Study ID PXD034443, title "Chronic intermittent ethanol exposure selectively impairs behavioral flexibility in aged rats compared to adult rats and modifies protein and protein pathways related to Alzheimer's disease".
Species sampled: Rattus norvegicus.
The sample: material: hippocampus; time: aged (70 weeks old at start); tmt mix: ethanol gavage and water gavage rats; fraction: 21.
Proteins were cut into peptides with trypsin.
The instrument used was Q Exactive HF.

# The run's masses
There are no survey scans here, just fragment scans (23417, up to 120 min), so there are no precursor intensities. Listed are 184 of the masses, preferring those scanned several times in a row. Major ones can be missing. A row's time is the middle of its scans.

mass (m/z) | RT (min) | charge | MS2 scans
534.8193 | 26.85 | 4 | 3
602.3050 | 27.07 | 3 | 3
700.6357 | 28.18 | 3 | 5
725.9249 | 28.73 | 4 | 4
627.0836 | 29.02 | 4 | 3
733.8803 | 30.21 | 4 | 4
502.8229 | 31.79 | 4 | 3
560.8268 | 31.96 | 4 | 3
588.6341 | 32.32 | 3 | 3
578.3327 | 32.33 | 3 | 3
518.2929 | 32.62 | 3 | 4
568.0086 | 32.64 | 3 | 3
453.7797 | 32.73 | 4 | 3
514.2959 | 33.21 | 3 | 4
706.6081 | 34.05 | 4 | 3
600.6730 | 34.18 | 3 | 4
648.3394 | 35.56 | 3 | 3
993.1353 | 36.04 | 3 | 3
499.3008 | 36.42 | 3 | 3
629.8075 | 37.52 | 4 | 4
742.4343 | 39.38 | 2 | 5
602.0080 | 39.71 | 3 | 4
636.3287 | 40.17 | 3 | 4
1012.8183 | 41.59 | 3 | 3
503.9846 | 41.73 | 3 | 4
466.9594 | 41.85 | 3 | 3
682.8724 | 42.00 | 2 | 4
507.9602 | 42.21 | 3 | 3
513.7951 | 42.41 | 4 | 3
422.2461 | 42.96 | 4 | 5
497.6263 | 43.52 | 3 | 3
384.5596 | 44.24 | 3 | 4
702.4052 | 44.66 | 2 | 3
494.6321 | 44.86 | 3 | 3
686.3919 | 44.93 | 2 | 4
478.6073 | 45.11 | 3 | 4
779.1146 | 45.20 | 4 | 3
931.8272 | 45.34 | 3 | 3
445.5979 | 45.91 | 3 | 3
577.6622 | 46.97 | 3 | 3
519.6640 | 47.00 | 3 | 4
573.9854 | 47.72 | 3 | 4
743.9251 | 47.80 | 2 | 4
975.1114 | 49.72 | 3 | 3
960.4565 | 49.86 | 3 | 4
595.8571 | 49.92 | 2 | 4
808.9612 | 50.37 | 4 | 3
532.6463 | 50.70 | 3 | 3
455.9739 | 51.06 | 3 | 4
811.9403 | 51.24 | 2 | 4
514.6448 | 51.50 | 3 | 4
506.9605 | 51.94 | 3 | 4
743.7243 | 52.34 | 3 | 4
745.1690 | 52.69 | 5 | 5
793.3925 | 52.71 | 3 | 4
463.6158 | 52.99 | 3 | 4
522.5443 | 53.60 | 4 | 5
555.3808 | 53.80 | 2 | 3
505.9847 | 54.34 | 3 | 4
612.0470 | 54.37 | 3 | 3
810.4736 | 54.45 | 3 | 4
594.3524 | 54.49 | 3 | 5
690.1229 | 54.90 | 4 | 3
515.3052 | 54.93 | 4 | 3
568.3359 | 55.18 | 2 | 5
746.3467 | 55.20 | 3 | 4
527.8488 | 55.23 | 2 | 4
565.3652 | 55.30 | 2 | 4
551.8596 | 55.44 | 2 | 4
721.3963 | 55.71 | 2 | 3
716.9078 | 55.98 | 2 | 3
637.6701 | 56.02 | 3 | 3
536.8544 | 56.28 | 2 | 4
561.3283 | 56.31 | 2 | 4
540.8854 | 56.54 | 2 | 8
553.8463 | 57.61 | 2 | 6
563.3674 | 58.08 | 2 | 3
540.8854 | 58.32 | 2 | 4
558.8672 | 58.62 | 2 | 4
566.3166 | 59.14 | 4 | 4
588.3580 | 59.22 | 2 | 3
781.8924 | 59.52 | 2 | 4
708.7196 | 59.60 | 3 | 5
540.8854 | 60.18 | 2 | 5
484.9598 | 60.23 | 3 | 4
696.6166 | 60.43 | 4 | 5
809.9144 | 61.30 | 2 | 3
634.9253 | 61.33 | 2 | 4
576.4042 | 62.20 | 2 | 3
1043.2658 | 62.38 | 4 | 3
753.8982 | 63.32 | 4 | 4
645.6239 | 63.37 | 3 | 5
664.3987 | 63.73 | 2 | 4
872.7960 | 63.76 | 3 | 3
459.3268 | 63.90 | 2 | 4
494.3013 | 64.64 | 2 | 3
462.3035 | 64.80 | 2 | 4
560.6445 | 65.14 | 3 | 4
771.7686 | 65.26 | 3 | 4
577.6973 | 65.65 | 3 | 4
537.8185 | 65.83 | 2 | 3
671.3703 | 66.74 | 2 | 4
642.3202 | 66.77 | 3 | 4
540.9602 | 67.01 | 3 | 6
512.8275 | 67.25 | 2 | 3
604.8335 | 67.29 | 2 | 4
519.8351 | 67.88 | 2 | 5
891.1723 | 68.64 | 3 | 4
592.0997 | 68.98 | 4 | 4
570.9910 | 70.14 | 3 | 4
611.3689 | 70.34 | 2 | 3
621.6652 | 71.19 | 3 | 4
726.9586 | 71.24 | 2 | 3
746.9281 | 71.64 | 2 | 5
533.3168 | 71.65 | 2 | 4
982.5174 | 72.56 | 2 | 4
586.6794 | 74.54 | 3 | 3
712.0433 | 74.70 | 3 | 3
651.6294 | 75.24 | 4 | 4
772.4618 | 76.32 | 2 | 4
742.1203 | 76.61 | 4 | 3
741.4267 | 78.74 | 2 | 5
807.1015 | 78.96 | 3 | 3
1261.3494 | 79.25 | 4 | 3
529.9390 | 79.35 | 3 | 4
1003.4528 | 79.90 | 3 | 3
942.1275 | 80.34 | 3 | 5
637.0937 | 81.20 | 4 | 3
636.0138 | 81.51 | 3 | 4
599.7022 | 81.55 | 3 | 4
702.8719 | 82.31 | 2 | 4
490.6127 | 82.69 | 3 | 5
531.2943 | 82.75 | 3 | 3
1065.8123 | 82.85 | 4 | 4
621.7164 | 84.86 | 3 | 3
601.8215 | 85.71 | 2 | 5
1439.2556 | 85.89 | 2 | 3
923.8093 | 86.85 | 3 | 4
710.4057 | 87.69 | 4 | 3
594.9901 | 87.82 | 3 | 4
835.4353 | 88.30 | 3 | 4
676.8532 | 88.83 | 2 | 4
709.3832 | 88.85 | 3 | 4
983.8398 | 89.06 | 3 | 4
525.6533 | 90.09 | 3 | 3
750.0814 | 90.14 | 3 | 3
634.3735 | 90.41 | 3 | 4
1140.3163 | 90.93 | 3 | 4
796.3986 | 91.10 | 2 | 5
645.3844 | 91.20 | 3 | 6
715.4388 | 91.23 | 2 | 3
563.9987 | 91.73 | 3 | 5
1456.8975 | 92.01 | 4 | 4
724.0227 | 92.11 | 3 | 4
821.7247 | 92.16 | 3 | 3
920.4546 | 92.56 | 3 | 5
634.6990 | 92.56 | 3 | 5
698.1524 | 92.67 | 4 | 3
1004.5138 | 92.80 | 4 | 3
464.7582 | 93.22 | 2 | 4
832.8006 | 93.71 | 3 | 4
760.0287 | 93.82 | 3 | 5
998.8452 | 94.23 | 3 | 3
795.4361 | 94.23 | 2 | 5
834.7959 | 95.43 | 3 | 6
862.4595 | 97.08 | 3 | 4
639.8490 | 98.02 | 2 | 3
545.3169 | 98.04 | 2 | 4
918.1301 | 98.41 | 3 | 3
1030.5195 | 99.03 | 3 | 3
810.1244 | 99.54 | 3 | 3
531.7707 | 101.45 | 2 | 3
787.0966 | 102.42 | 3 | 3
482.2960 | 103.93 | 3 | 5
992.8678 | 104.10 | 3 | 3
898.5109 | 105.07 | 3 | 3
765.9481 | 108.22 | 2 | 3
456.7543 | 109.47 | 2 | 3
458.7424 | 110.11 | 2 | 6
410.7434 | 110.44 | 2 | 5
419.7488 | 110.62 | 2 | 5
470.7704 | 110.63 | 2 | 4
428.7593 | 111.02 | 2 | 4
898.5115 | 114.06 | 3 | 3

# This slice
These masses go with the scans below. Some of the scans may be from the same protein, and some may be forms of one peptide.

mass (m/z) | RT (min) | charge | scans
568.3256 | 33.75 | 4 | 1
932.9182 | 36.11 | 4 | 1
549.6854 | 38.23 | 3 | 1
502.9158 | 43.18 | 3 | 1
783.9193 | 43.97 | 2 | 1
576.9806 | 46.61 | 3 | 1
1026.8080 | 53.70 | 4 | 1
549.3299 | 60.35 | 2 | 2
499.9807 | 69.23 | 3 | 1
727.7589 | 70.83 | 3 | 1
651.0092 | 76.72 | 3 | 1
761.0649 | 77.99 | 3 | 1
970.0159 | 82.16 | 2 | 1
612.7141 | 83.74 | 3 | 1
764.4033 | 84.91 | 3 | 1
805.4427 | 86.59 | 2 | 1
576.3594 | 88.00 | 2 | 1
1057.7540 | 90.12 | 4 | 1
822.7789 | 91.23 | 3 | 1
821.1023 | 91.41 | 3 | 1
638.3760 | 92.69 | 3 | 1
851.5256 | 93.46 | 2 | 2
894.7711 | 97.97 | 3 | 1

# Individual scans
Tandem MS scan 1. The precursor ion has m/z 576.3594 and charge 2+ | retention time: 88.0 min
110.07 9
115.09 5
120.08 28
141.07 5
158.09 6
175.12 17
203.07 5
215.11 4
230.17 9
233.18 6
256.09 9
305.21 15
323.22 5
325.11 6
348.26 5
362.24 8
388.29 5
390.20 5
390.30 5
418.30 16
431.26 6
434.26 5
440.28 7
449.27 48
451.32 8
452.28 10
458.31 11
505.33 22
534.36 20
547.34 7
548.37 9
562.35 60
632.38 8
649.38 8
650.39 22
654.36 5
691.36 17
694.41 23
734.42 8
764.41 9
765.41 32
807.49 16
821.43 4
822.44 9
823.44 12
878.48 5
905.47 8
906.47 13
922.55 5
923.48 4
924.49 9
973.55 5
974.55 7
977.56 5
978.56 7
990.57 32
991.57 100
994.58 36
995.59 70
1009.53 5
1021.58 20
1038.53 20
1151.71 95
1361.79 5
Ion assignments:
175.12,y1
458.31,y4
734.42,y6
418.30,b1
694.41,b3
807.49,b4
158.09,y1-NH3
215.11,y2-NH3
390.30,a1
1151.71,p
120.08,F immonium
305.21,whole tag
Interpretation: [TMTpro]-LFELLGR
Confidence in the match: 90%
Alternatives: none found

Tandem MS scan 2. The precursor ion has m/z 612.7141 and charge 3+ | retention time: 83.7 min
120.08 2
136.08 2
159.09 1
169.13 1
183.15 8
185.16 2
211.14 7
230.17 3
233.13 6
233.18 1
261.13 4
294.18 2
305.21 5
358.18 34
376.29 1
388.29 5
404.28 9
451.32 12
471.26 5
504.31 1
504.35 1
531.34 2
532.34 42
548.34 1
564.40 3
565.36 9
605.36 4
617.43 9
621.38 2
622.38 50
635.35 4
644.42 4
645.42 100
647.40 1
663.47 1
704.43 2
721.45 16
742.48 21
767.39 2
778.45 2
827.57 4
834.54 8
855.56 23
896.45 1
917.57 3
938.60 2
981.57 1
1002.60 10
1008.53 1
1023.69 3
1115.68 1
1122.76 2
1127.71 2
Ion assignments:
451.32,y1
565.36,y2
622.38,y3
721.45,y4
834.54,y5
981.57,y6
404.28,b1
532.34,b2
645.42,b3
742.48,b4
855.56,b5
1002.60,b6
1115.68,b7
548.34,y2-NH3
605.36,y3-NH3
704.43,y4-NH3
917.57,y6-CH4SO
1127.71,y8-CH4SO
938.60,b6-CH4SO
376.29,a1
504.35,a2
617.43,a3
827.57,a5
183.15,int. IP-CO
211.14,int. IP
233.13,int. IM[Oxidation]-CO
261.13,int. IM[Oxidation]
358.18,int. PIM[Oxidation]
471.26,int. IPIM[Oxidation]
305.21,whole tag
Interpretation: [TMTpro]-VQIPIM[Oxidation]LVGNK[TMTpro]
Confidence in the match: 99%
Alternatives: none found

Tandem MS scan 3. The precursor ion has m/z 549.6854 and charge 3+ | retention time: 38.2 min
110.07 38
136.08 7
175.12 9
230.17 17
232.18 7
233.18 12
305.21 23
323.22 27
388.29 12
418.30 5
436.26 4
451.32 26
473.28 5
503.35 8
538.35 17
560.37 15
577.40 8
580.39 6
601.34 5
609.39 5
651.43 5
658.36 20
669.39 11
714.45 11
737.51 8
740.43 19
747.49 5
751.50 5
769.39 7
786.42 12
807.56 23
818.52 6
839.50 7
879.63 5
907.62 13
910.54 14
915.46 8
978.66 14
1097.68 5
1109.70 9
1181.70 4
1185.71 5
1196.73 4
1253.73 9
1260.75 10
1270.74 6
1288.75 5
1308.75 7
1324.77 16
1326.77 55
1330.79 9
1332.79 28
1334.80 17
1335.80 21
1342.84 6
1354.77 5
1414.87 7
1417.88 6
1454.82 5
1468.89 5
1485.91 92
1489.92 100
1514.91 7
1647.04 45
Ion assignments:
451.32,y1
538.35,y2
669.39,y3
740.43,y4
839.50,y5
910.54,y6
737.51,b1
907.62,b3
978.66,b4
1109.70,b5
1196.73,b6
879.63,a3
1647.04,p
305.21,whole tag
Interpretation: [TMTpro]-K[TMTpro]AVAMSK[TMTpro]
Confidence in the match: 99%
Alternatives: none found

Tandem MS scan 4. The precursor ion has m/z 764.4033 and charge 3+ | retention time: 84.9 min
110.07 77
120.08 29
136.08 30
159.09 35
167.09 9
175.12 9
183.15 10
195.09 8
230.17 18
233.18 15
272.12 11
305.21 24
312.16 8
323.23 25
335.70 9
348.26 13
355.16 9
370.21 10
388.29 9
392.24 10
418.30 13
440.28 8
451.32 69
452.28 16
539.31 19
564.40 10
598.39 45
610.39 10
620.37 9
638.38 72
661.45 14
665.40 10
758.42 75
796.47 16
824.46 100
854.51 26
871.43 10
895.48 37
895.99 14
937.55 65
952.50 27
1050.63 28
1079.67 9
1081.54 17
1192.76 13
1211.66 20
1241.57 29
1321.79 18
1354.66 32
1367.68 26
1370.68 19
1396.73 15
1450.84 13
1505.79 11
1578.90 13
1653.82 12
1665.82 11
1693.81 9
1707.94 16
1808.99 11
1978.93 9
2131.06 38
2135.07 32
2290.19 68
Ion assignments:
451.32,y1
598.39,y2
758.42,y3
895.48,y4
952.50,y5
1081.54,y6
1241.57,y7
1354.66,y8
1653.82,y10
452.28,b1
539.31,b2
638.38,b3
824.46,b4
937.55,b5
1050.63,b6
1396.73,b9
1693.81,b11
620.37,b3-H2O
610.39,a3
796.47,a4
1665.82,a11
167.09,int. GH-CO
195.09,int. GH
110.07,H immonium
120.08,F immonium
159.09,W immonium
305.21,whole tag
Interpretation: [TMTpro]-FSVWILC[Carbamidomethyl]EGHC[Carbamidomethyl]FK[TMTpro]
Confidence in the match: 99%
Alternatives: none found

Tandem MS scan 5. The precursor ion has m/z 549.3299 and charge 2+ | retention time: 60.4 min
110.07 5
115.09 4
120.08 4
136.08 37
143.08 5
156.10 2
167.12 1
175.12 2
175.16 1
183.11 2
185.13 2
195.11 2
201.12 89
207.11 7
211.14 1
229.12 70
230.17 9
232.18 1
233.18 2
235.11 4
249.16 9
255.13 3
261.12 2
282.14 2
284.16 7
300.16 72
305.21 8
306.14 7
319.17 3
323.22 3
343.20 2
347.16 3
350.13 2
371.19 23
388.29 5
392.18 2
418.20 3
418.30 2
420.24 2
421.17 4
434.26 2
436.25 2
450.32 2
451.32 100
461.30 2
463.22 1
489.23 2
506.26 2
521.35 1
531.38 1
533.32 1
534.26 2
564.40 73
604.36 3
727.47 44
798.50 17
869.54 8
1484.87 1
Ion assignments:
451.32,y1
564.40,y2
727.47,y3
798.50,y4
300.16,b3
371.19,b4
534.26,b5
195.11,b2-H2O
282.14,b3-H2O
185.13,a2
343.20,a4
506.26,a5
183.11,int. IS-H2O
201.12,int. IS
207.11,int. AY-CO
235.11,int. AY
136.08,Y immonium
305.21,whole tag
Interpretation: [Acetyl]-GISAYLK[TMTpro]
Confidence in the match: 95%
Alternatives: none found

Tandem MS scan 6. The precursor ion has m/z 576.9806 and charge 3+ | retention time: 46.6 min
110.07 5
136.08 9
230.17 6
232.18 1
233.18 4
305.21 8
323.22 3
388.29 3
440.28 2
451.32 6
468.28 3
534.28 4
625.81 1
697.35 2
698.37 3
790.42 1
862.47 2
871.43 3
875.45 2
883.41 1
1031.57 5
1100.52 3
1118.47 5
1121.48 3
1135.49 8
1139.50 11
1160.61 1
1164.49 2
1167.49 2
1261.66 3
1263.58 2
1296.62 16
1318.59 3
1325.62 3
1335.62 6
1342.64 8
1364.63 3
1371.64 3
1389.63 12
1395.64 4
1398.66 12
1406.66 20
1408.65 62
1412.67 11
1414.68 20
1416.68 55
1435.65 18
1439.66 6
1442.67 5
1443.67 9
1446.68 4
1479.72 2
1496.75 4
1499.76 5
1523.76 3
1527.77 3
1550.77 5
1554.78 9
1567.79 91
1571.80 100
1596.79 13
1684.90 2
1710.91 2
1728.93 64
Ion assignments:
451.32,y1
790.42,y4
1031.57,y6
1160.61,y7
1261.66,y8
468.28,b1
698.37,b3
440.28,a1
1728.93,p
136.08,Y immonium
305.21,whole tag
Interpretation: [TMTpro]-YTEQITSEK[TMTpro], carrying a sodium ion in place of a proton (+21.982 Da) at an undetermined site
Confidence in the match: 35%
Alternatives: anything else [65%]

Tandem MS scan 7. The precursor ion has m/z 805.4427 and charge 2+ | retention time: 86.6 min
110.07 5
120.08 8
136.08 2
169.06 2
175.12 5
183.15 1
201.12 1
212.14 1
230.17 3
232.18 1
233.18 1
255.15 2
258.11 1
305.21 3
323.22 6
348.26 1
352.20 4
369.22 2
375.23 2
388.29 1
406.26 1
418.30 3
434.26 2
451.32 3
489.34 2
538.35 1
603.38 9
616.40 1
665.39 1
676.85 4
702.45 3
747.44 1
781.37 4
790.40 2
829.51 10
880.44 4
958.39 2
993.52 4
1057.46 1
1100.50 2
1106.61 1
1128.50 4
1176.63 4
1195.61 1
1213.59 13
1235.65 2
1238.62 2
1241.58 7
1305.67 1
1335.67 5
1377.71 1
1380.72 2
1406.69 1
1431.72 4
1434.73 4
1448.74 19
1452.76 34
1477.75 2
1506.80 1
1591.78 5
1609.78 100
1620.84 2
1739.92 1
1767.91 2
Ion assignments:
175.12,y1
375.23,y3
829.51,y7
1176.63,y10
434.26,b1
781.37,b4
880.44,b5
993.52,b6
1106.61,b7
1235.65,b8
406.26,a1
305.21,whole tag
Interpretation: [TMTpro]-ETMDVLLEISR
Confidence in the match: 90%
Alternatives: none found

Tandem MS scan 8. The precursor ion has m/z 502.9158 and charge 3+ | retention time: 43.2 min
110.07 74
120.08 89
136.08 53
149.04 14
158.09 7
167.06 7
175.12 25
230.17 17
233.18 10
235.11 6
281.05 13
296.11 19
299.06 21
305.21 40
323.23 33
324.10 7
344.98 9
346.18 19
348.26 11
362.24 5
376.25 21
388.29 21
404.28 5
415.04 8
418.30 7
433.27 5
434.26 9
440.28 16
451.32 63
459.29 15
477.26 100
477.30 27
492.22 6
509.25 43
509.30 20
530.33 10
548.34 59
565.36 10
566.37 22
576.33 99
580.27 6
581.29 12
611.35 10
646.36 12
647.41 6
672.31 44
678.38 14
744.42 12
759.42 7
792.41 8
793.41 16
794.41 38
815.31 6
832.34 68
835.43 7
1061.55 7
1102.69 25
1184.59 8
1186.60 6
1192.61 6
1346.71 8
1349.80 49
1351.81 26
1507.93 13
Ion assignments:
175.12,y1
346.18,y3
509.25,y4
672.31,y5
832.34,y6
362.24,b1
477.26,b2
576.33,b3
835.43,b5
158.09,y1-NH3
492.22,y4-NH3
815.31,y6-NH3
548.34,a3
136.08,Y immonium
305.21,whole tag
Interpretation: [TMTpro]-GDVVC[Carbamidomethyl]YYGNR
Confidence in the match: 99%
Alternatives: none found

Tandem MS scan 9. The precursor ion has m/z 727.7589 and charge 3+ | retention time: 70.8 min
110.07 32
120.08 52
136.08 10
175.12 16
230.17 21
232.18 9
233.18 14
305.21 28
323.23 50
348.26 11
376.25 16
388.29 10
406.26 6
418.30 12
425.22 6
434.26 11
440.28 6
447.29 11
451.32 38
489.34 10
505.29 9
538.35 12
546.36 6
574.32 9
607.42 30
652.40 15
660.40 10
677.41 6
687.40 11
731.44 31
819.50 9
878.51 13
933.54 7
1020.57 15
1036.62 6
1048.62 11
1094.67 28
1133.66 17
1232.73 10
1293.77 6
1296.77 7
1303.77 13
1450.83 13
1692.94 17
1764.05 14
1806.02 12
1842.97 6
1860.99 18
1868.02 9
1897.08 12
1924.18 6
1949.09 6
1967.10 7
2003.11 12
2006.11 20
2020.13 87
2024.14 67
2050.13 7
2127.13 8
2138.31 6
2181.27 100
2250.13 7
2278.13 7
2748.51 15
Ion assignments:
175.12,y1
607.42,y2
819.50,y4
933.54,y5
1020.57,y6
1133.66,y7
1232.73,y8
1303.77,y9
1450.83,y10
1692.94,y13
1806.02,y14
376.25,b1
489.34,b2
546.36,b3
660.40,b4
731.44,b5
878.51,b6
1048.62,b8
348.26,a1
2181.27,p
120.08,F immonium
305.21,whole tag
Interpretation: [TMTpro]-AIGNAFAVLSNPDK[TMTpro]R
Confidence in the match: 99%
Alternatives: none found

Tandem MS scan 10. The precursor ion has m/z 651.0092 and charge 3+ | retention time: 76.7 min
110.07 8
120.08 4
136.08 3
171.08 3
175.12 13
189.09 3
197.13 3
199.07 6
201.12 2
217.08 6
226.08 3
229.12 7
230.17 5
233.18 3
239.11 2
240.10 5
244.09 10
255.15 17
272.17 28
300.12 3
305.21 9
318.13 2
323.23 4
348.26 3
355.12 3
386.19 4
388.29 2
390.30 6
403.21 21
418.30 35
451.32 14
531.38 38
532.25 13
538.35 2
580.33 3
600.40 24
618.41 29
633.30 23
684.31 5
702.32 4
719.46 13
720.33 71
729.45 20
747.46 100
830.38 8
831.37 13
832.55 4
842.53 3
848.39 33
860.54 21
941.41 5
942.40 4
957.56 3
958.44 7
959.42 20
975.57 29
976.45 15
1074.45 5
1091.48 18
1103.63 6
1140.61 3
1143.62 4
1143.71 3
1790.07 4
Ion assignments:
175.12,y1
272.17,y2
403.21,y3
532.25,y4
633.30,y5
720.33,y6
848.39,y7
976.45,y8
1091.48,y9
418.30,b1
531.38,b2
618.41,b3
747.46,b4
860.54,b5
975.57,b6
1103.63,b7
255.15,y2-NH3
386.19,y3-NH3
702.32,y6-H2O
830.38,y7-H2O
831.37,y7-NH3
958.44,y8-H2O
959.42,y8-NH3
1074.45,y9-NH3
600.40,b3-H2O
729.45,b4-H2O
842.53,b5-H2O
957.56,b6-H2O
390.30,a1
719.46,a4
832.55,a5
171.08,int. ST-H2O
189.09,int. ST
199.07,int. SE-H2O
201.12,int. LS
217.08,int. SE
229.12,int. LD
244.09,int. DQ
300.12,int. STE-H2O
318.13,int. STE
305.21,whole tag
Interpretation: [TMTpro]-LLSELDQQSTEMPR
Confidence in the match: 99%
Alternatives: none found

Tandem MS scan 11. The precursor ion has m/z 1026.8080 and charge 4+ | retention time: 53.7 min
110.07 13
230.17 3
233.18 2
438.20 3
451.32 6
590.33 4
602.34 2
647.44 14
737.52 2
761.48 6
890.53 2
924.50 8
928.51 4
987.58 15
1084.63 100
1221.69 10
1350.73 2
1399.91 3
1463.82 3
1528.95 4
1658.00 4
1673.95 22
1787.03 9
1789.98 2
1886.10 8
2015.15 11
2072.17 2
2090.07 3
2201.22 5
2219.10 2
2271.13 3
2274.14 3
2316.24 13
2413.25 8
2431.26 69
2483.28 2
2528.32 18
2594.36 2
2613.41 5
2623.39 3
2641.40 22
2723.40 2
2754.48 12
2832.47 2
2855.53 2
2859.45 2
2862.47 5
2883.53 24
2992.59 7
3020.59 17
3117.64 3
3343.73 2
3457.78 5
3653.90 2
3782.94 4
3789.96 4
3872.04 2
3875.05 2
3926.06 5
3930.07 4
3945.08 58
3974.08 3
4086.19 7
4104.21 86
Ion assignments:
451.32,y1
647.44,y3
761.48,y4
890.53,y5
987.58,y6
1084.63,y7
1221.69,y8
1350.73,y9
1463.82,y10
1673.95,y12
2090.07,y16
2219.10,y17
737.52,b1
1399.91,b4
1528.95,b5
1658.00,b6
1787.03,b7
1886.10,b8
2015.15,b9
2072.17,b10
2201.22,b11
2316.24,b12
2431.26,b13
2528.32,b14
2641.40,b15
2754.48,b16
2883.53,b17
3020.59,b18
3117.64,b19
3343.73,b21
3457.78,b22
3653.90,b24
602.34,y8-H2O++
2413.25,b13-H2O
2623.39,b15-H2O
2613.41,a15
2855.53,a17
2992.59,a18
4104.21,p
438.20,int. PPEN
590.33,int. PILEH
110.07,H immonium
Interpretation: [TMTpro]-K[TMTpro]K[TMTpro]TEEEEVEGEDDPILEHPPENPVK[TMTpro]
Confidence in the match: 99%
Alternatives: none found

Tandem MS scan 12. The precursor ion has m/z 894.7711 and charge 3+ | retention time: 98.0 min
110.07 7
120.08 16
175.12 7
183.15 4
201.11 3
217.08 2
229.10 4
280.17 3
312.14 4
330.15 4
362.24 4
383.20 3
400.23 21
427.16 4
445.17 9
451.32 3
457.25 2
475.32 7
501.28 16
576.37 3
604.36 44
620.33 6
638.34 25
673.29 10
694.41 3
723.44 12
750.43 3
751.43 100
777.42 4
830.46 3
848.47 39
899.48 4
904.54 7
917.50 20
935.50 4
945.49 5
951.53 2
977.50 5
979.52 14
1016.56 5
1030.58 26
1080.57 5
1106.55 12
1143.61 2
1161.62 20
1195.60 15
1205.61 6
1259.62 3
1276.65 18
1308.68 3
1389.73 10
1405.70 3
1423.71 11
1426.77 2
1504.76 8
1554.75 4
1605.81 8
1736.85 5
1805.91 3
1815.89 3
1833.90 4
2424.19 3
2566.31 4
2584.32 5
Ion assignments:
175.12,y1
400.23,y3
501.28,y4
638.34,y5
362.24,b1
475.32,b2
604.36,b3
751.43,b4
979.52,b6
1080.57,b7
1195.60,b8
1308.68,b9
1423.71,b10
1554.75,b11
383.20,y3-NH3
620.33,y5-H2O
917.50,y8-H3PO4
1030.58,y9-H3PO4
1161.62,y10-H3PO4
1276.65,y11-H3PO4
1389.73,y12-H3PO4
1504.76,y13-H3PO4
1605.81,y14-H3PO4
1405.70,b10-H2O
1736.85,b13-H3PO4
1833.90,b14-H3PO4
1205.61,b19-H3PO4++
576.37,a3
723.44,a4
951.53,a6
201.11,int. PM-CO
217.08,int. TD
229.10,int. PM
312.14,int. PMT-H2O
330.15,int. PMT
445.17,int. PMTD
673.29,int. PMTDLD
110.07,H immonium
120.08,F immonium
Interpretation: [TMTpro]-GLEFPMTDLDMLS[Phospho]PIHTPQR
Confidence in the match: 65%
Alternatives: anything else [35%]

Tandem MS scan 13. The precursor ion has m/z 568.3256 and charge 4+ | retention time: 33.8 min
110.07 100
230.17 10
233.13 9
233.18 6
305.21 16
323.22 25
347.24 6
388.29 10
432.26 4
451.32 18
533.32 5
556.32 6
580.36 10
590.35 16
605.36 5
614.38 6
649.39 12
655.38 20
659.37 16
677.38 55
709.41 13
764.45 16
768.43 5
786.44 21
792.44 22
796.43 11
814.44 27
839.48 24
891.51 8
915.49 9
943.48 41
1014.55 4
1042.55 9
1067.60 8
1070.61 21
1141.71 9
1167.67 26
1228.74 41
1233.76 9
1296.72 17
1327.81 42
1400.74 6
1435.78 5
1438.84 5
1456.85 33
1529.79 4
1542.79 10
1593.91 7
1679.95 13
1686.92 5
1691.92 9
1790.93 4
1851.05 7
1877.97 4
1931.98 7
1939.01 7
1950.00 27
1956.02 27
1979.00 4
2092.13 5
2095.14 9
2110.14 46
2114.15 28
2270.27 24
Ion assignments:
451.32,y1
580.36,y2
709.41,y3
1141.71,y4
1228.74,y5
1327.81,y6
1456.85,y7
1593.91,y8
1851.05,y11
533.32,b2
590.35,b3
677.38,b4
814.44,b5
943.48,b6
1042.55,b7
1438.84,y7-H2O
659.37,b4-H2O
796.43,b5-H2O
649.39,a4
786.44,a5
915.49,a6
1014.55,a7
2270.27,p
110.07,H immonium
305.21,whole tag
Interpretation: [TMTpro]-DLGSHEVSK[TMTpro]EEK[TMTpro]
Confidence in the match: 99%
Alternatives: none found

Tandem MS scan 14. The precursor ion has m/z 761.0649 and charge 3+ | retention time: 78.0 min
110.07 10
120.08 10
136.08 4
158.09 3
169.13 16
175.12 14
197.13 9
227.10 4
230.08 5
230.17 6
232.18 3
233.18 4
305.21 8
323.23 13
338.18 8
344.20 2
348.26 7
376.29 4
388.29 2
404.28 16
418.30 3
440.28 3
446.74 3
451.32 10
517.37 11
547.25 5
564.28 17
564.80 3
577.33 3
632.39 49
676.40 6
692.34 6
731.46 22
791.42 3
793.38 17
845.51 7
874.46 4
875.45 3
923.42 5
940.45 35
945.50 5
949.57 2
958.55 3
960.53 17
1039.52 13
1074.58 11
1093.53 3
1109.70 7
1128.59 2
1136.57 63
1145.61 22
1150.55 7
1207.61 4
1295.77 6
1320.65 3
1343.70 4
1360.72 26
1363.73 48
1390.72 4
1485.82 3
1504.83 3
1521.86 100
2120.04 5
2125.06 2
Ion assignments:
175.12,y1
338.18,y2
564.28,y4
692.34,y5
793.38,y6
940.45,y7
1039.52,y8
1136.57,y9
1207.61,y10
404.28,b1
517.37,b2
632.39,b3
731.46,b4
845.51,b5
960.53,b6
1074.58,b7
1145.61,b8
158.09,y1-NH3
547.25,y4-NH3
923.42,y7-NH3
1128.59,b8-NH3
376.29,a1
169.13,int. PV-CO
197.13,int. PV
227.10,int. PE
230.08,int. ND
344.20,int. PVF
120.08,F immonium
136.08,Y immonium
305.21,whole tag
Interpretation: [TMTpro]-VLDVNDNAPVFTQPEYR
Confidence in the match: 99%
Alternatives: none found

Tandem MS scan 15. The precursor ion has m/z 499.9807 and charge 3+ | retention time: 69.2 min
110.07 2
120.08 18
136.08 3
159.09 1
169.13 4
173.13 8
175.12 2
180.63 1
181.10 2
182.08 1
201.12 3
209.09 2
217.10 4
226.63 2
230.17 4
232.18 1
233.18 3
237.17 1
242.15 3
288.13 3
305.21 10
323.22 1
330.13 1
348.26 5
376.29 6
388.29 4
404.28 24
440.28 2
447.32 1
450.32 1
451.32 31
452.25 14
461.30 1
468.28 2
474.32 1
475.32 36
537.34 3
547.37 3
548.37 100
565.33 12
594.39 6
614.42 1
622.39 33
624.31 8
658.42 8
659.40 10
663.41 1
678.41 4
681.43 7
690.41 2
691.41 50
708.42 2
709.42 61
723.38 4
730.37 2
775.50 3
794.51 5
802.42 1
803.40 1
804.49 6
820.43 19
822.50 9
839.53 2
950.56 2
Ion assignments:
451.32,y1
548.37,y2
404.28,b1
475.32,b2
622.39,b3
709.42,b4
822.50,b5
950.56,b6
658.42,y3-H2O
659.40,y3-NH3
691.41,b4-H2O
804.49,b5-H2O
376.29,a1
447.32,a2
594.39,a3
681.43,a4
794.51,a5
173.13,int. SL-CO
201.12,int. SL
242.15,int. LQ
120.08,F immonium
305.21,whole tag
Interpretation: [TMTpro]-VAFSLQPK[TMTpro]
Confidence in the match: 99%
Alternatives: none found

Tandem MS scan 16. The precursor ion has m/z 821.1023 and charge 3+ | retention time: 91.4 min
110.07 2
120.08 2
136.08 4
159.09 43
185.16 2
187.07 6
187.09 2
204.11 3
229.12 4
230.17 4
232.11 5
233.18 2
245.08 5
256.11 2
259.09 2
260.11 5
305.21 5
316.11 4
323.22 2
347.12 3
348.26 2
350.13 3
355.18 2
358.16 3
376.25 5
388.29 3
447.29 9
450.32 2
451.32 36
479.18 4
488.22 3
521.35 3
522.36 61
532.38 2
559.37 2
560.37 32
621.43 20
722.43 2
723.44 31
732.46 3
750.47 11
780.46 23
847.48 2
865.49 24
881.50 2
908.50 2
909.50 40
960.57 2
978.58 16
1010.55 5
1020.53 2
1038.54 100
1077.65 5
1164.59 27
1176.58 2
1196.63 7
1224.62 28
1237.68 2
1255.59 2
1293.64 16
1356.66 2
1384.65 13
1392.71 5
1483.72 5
Ion assignments:
451.32,y1
522.36,y2
621.43,y3
750.47,y4
865.49,y5
978.58,y6
1077.65,y7
1237.68,y8
376.25,b1
447.29,b2
560.37,b3
723.44,b4
780.46,b5
909.50,b6
1038.54,b7
1224.62,b8
1384.65,b9
1483.72,b10
732.46,y4-H2O
847.48,y5-H2O
960.57,y6-H2O
1020.53,b7-H2O
348.26,a1
532.38,a3
881.50,a6
1010.55,a7
1196.63,a8
1356.66,a9
187.07,int. GE
229.12,int. ID
232.11,int. C[Carbamidomethyl]V-CO
245.08,int. DE
259.09,int. EE
260.11,int. C[Carbamidomethyl]V
316.11,int. GEE
347.12,int. WC[Carbamidomethyl]
350.13,int. YGE
358.16,int. IDE
479.18,int. YGEE
488.22,int. C[Carbamidomethyl]VID
136.08,Y immonium
159.09,W immonium
305.21,whole tag
Interpretation: [TMTpro]-AAIYGEEWC[Carbamidomethyl]VIDEVAK[TMTpro]
Confidence in the match: 99%
Alternatives: none found

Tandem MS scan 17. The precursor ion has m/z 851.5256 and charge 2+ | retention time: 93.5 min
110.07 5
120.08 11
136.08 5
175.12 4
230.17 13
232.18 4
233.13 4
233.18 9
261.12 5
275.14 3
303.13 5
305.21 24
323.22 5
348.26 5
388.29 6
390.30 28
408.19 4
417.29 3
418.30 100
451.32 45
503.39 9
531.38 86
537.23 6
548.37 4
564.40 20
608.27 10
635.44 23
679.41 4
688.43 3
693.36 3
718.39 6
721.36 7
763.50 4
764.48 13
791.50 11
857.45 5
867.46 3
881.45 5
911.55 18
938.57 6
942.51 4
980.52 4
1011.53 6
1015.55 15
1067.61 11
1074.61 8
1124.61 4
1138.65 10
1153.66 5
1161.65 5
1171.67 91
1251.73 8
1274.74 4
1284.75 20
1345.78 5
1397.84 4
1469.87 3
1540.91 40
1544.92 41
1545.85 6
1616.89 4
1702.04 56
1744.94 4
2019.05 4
Ion assignments:
451.32,y1
564.40,y2
635.44,y3
764.48,y4
911.55,y5
1074.61,y6
1171.67,y7
1284.75,y8
418.30,b1
531.38,b2
791.50,b4
938.57,b5
1067.61,b6
1138.65,b7
1251.73,b8
1153.66,y7-H2O
390.30,a1
503.39,a2
763.50,a4
1702.04,p
233.13,int. PY-CO
261.12,int. PY
408.19,int. PYF
537.23,int. PYFE
608.27,int. PYFEA
721.36,int. PYFEAL
120.08,F immonium
136.08,Y immonium
305.21,whole tag
Interpretation: [TMTpro]-IIPYFEALK[TMTpro]
Confidence in the match: 99%
Alternatives: none found

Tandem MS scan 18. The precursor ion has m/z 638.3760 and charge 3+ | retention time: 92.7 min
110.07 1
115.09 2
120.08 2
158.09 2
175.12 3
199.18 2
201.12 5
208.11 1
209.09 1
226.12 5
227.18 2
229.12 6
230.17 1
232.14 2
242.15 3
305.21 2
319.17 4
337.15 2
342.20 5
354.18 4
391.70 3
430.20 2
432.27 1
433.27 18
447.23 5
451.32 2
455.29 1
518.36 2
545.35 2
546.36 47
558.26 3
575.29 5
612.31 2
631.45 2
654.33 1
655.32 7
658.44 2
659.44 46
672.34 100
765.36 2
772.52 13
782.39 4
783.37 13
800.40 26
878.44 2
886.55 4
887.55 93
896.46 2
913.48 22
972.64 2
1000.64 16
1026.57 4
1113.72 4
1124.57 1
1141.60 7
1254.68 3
Ion assignments:
175.12,y1
232.14,y2
319.17,y3
447.23,y4
575.29,y5
672.34,y6
800.40,y7
913.48,y8
1026.57,y9
1141.60,y10
1254.68,y11
433.27,b1
546.36,b2
659.44,b3
772.52,b4
887.55,b5
1000.64,b6
1113.72,b7
158.09,y1-NH3
430.20,y4-NH3
558.26,y5-NH3
654.33,y6-H2O
655.32,y6-NH3
782.39,y7-H2O
783.37,y7-NH3
391.70,y7-H2O++
896.46,y8-NH3
1124.57,y10-NH3
518.36,a2
631.45,a3
972.64,a6
199.18,int. LL-CO
201.12,int. LD-CO
226.12,int. QP
227.18,int. LL
229.12,int. LD
242.15,int. LQ
342.20,int. LLD
354.18,int. QPQ
455.29,int. LLLD
305.21,whole tag
Interpretation: [TMTpro]-QLLLDILQPQQSGR
Confidence in the match: 99%
Alternatives: none found

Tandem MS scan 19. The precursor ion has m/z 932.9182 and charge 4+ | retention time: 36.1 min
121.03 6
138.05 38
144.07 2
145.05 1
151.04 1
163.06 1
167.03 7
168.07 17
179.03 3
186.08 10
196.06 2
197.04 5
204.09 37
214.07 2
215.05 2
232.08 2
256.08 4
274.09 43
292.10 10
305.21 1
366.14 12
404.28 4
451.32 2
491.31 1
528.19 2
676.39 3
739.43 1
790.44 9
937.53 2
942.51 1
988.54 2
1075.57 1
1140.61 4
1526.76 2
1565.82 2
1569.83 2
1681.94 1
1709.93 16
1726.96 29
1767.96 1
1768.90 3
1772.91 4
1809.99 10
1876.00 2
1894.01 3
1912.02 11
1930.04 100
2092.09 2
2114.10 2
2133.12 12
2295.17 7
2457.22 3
Ion assignments:
451.32,y1
739.43,y4
937.53,y6
404.28,b1
491.31,b2
676.39,b4
790.44,b5
988.54,b7
1075.57,b8
138.05,oxonium HexNAc fragment
144.07,oxonium HexNAc fragment
168.07,oxonium HexNAc-2H2O
186.08,oxonium HexNAc-H2O
204.09,oxonium HexNAc
274.09,oxonium NeuAc-H2O
292.10,oxonium NeuAc
366.14,oxonium HexHexNAc
528.19,oxonium Hex2HexNAc
1726.96,Y0
1930.04,Y1
2133.12,Y2
2295.17,Y3
2457.22,Y4
305.21,whole tag
Interpretation: [TMTpro]-VSGQNPTSSN[Glycan:HexNAc3Hex5NeuAc2]K[TMTpro]
Confidence in the match: 90%
Alternatives: none found

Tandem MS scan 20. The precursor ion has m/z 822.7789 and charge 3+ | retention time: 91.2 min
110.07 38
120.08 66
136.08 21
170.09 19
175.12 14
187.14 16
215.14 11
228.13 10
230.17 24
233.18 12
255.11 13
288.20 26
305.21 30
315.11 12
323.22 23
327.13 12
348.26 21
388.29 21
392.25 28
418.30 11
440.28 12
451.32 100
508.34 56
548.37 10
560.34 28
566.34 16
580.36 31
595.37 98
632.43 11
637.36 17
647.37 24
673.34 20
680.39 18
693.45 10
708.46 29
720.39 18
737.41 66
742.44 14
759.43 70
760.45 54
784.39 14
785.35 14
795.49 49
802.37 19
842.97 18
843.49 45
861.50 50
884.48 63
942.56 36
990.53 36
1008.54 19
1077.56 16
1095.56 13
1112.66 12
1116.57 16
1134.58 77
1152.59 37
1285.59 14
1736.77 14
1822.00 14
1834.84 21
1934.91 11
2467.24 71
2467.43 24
Ion assignments:
451.32,y1
508.34,y2
595.37,y3
708.46,y4
795.49,y5
942.56,y6
1112.66,y8
392.25,b1
560.34,b3
647.37,b4
760.45,b5
861.50,b6
1008.54,b7
1095.56,b8
1152.59,b9
742.44,b5-H2O
843.49,b6-H2O
990.53,b7-H2O
1077.56,b8-H2O
1134.58,b9-H2O
187.14,int. LT-CO
215.14,int. LT
120.08,F immonium
305.21,whole tag
Interpretation: [TMTpro]-SPASLTM[Oxidation]SGMAGLFSISGK[TMTpro]
Confidence in the match: 99%
Alternatives: none found

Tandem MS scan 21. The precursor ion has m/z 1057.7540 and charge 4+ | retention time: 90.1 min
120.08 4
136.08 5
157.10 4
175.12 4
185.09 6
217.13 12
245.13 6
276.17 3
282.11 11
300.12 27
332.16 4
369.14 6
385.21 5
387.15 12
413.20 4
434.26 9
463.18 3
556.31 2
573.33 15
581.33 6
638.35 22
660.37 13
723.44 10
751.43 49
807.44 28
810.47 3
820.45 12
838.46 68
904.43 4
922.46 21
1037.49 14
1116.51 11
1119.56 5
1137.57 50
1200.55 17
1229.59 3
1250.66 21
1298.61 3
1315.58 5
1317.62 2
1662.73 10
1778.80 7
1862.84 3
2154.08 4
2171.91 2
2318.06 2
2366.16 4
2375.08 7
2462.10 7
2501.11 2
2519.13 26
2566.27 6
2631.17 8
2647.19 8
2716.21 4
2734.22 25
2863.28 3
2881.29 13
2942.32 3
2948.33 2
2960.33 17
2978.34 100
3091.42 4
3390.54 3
Ion assignments:
175.12,y1
276.17,y2
573.33,y5
660.37,y6
807.44,y7
922.46,y8
1037.49,y9
1200.55,y10
1315.58,y11
1662.73,y14
1862.84,y16
2318.06,y20
2375.08,y21
2462.10,y22
2519.13,y23
2647.19,y24
2734.22,y25
2881.29,y26
2978.34,y27
3091.42,y28
3390.54,y31
434.26,b1
581.33,b2
638.35,b3
751.43,b4
838.46,b5
1137.57,b8
1250.66,b9
2154.08,b18
2366.16,b20
2566.27,b22
556.31,y5-NH3
2501.11,y23-H2O
2716.21,y25-H2O
2863.28,y26-H2O
2960.33,y27-H2O
820.45,b5-H2O
1119.56,b8-H2O
723.44,a4
810.47,a5
157.10,int. SP-CO
185.09,int. SP
217.13,int. PF-CO
245.13,int. PF
282.11,int. PSD-H2O
300.12,int. PSD
332.16,int. PFS
385.21,int. ISPS
387.15,int. SPSD
413.20,int. PSDI
463.18,int. PSYD
120.08,F immonium
136.08,Y immonium
Interpretation: [TMTpro]-EFGISPSDIPFSQGSGSRPDLSPSYDYDDFSPSITR
Confidence in the match: 99%
Alternatives: none found

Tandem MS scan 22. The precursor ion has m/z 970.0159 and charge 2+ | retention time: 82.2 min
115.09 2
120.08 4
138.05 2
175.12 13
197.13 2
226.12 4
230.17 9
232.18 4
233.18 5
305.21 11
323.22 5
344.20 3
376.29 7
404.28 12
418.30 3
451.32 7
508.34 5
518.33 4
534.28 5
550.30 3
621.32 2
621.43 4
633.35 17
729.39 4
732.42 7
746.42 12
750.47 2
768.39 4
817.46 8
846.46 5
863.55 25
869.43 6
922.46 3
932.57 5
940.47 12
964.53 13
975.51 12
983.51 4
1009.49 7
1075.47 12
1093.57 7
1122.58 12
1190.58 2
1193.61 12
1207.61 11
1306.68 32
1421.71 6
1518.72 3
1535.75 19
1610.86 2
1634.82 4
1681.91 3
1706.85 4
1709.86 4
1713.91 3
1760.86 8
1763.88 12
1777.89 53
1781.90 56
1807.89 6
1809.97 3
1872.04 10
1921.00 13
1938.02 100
Ion assignments:
175.12,y1
550.30,y4
746.42,y6
817.46,y7
964.53,y8
1093.57,y9
1207.61,y10
1306.68,y11
1421.71,y12
1535.75,y13
768.39,y13++
404.28,b1
518.33,b2
633.35,b3
732.42,b4
846.46,b5
975.51,b6
1122.58,b7
1193.61,b8
729.39,y6-NH3
1190.58,y10-NH3
1518.72,y13-NH3
376.29,a1
344.20,int. PVF
120.08,F immonium
305.21,whole tag
Interpretation: [TMTpro]-VNDVNEFAPVFVER
Confidence in the match: 99%
Alternatives: none found

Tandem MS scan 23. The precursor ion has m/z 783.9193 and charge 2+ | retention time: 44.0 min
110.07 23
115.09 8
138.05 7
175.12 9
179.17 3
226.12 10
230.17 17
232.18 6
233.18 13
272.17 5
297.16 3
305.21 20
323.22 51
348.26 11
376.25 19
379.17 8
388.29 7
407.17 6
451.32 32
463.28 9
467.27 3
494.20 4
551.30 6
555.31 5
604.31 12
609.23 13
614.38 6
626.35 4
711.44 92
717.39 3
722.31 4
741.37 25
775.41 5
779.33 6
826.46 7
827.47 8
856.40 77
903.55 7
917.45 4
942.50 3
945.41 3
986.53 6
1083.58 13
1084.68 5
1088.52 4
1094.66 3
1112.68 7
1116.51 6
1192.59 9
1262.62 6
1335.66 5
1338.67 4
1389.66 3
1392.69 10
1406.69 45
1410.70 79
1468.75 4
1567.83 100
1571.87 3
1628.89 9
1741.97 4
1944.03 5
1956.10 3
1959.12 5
Ion assignments:
451.32,y1
614.38,y2
711.44,y3
826.46,y4
376.25,b1
463.28,b2
626.35,b3
741.37,b4
856.40,b5
1116.51,b7
348.26,a1
1088.52,a7
305.21,whole tag
Interpretation: [TMTpro]-ASYDDPYK[TMTpro]
Confidence in the match: 99%
Alternatives: none found

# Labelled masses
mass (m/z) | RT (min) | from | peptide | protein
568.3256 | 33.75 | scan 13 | [TMTpro]-DLGSHEVSK[TMTpro]EEK[TMTpro] | Vwa5a
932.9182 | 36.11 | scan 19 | [TMTpro]-VSGQNPTSSN[Glycan:HexNAc3Hex5NeuAc2]K[TMTpro] | Thy1
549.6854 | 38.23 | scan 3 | [TMTpro]-K[TMTpro]AVAMSK[TMTpro] | Rbm14
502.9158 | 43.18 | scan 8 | [TMTpro]-GDVVC[Carbamidomethyl]YYGNR | Tango2
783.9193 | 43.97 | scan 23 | [TMTpro]-ASYDDPYK[TMTpro] | Rbm14
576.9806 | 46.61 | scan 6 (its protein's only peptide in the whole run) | [TMTpro]-YTEQITSEK[TMTpro] with a sodium ion in place of a proton (+21.982 Da); the site is not settled (only a guess) | Ndufa5, if the peptide is right (rests on one peptide)
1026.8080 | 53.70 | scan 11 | [TMTpro]-K[TMTpro]K[TMTpro]TEEEEVEGEDDPILEHPPENPVK[TMTpro] | Impact
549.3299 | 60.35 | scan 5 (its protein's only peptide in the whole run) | [Acetyl]-GISAYLK[TMTpro] | RCG24382 (A6K5D4) (rests on one peptide)
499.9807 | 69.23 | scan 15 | [TMTpro]-VAFSLQPK[TMTpro] | Vwa5a
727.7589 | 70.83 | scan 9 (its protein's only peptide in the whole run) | [TMTpro]-AIGNAFAVLSNPDK[TMTpro]R | Dnajc18 (rests on one peptide)
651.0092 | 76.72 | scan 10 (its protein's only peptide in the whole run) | [TMTpro]-LLSELDQQSTEMPR | Stau1 (rests on one peptide)
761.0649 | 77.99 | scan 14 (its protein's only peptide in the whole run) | [TMTpro]-VLDVNDNAPVFTQPEYR | Pcdhga2 (rests on one peptide)
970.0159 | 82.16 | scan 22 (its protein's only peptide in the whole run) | [TMTpro]-VNDVNEFAPVFVER | Clstn3 (rests on one peptide)
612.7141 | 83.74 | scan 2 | [TMTpro]-VQIPIM[Oxidation]LVGNK[TMTpro] | Rheb
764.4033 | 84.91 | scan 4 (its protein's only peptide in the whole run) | [TMTpro]-FSVWILC[Carbamidomethyl]EGHC[Carbamidomethyl]FK[TMTpro] | Lgals5 (or a close relative) (rests on one peptide)
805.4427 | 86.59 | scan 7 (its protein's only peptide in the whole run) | [TMTpro]-ETMDVLLEISR | Mzt1 (rests on one peptide)
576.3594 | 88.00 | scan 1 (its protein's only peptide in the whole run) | [TMTpro]-LFELLGR | Was (rests on one peptide)
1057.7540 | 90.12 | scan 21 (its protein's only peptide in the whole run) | [TMTpro]-EFGISPSDIPFSQGSGSRPDLSPSYDYDDFSPSITR | Kinesin-like protein (A6I5I0) (rests on one peptide)
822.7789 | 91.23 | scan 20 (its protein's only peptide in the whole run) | [TMTpro]-SPASLTM[Oxidation]SGMAGLFSISGK[TMTpro] | Tmx4 (rests on one peptide)
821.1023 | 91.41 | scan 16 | [TMTpro]-AAIYGEEWC[Carbamidomethyl]VIDEVAK[TMTpro] | Impact
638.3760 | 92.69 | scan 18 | [TMTpro]-QLLLDILQPQQSGR | Phkb
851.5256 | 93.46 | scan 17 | [TMTpro]-IIPYFEALK[TMTpro] | Arhgap35
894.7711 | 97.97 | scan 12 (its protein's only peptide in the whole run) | [TMTpro]-GLEFPMTDLDMLS[Phospho]PIHTPQR (uncertain) | Tom1, if the peptide is right (rests on one peptide)

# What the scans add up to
- Scans 3 and 23: 2 peptides of RNA-binding protein 14 (Rbm14, M0R9Q1). These scans cover residues 586-600 of its 669 residues.
- Scans 11 and 16: 2 peptides of Protein IMPACT (Impact, Q5GFD9). These scans cover residues 20-35 and 128-152 of its 317 residues.
- Scans 13 and 15: 2 peptides of von Willebrand factor A domain-containing protein 5A (Vwa5a, Q75WE7). These scans cover residues 531-538 and 558-569 of its 822 residues.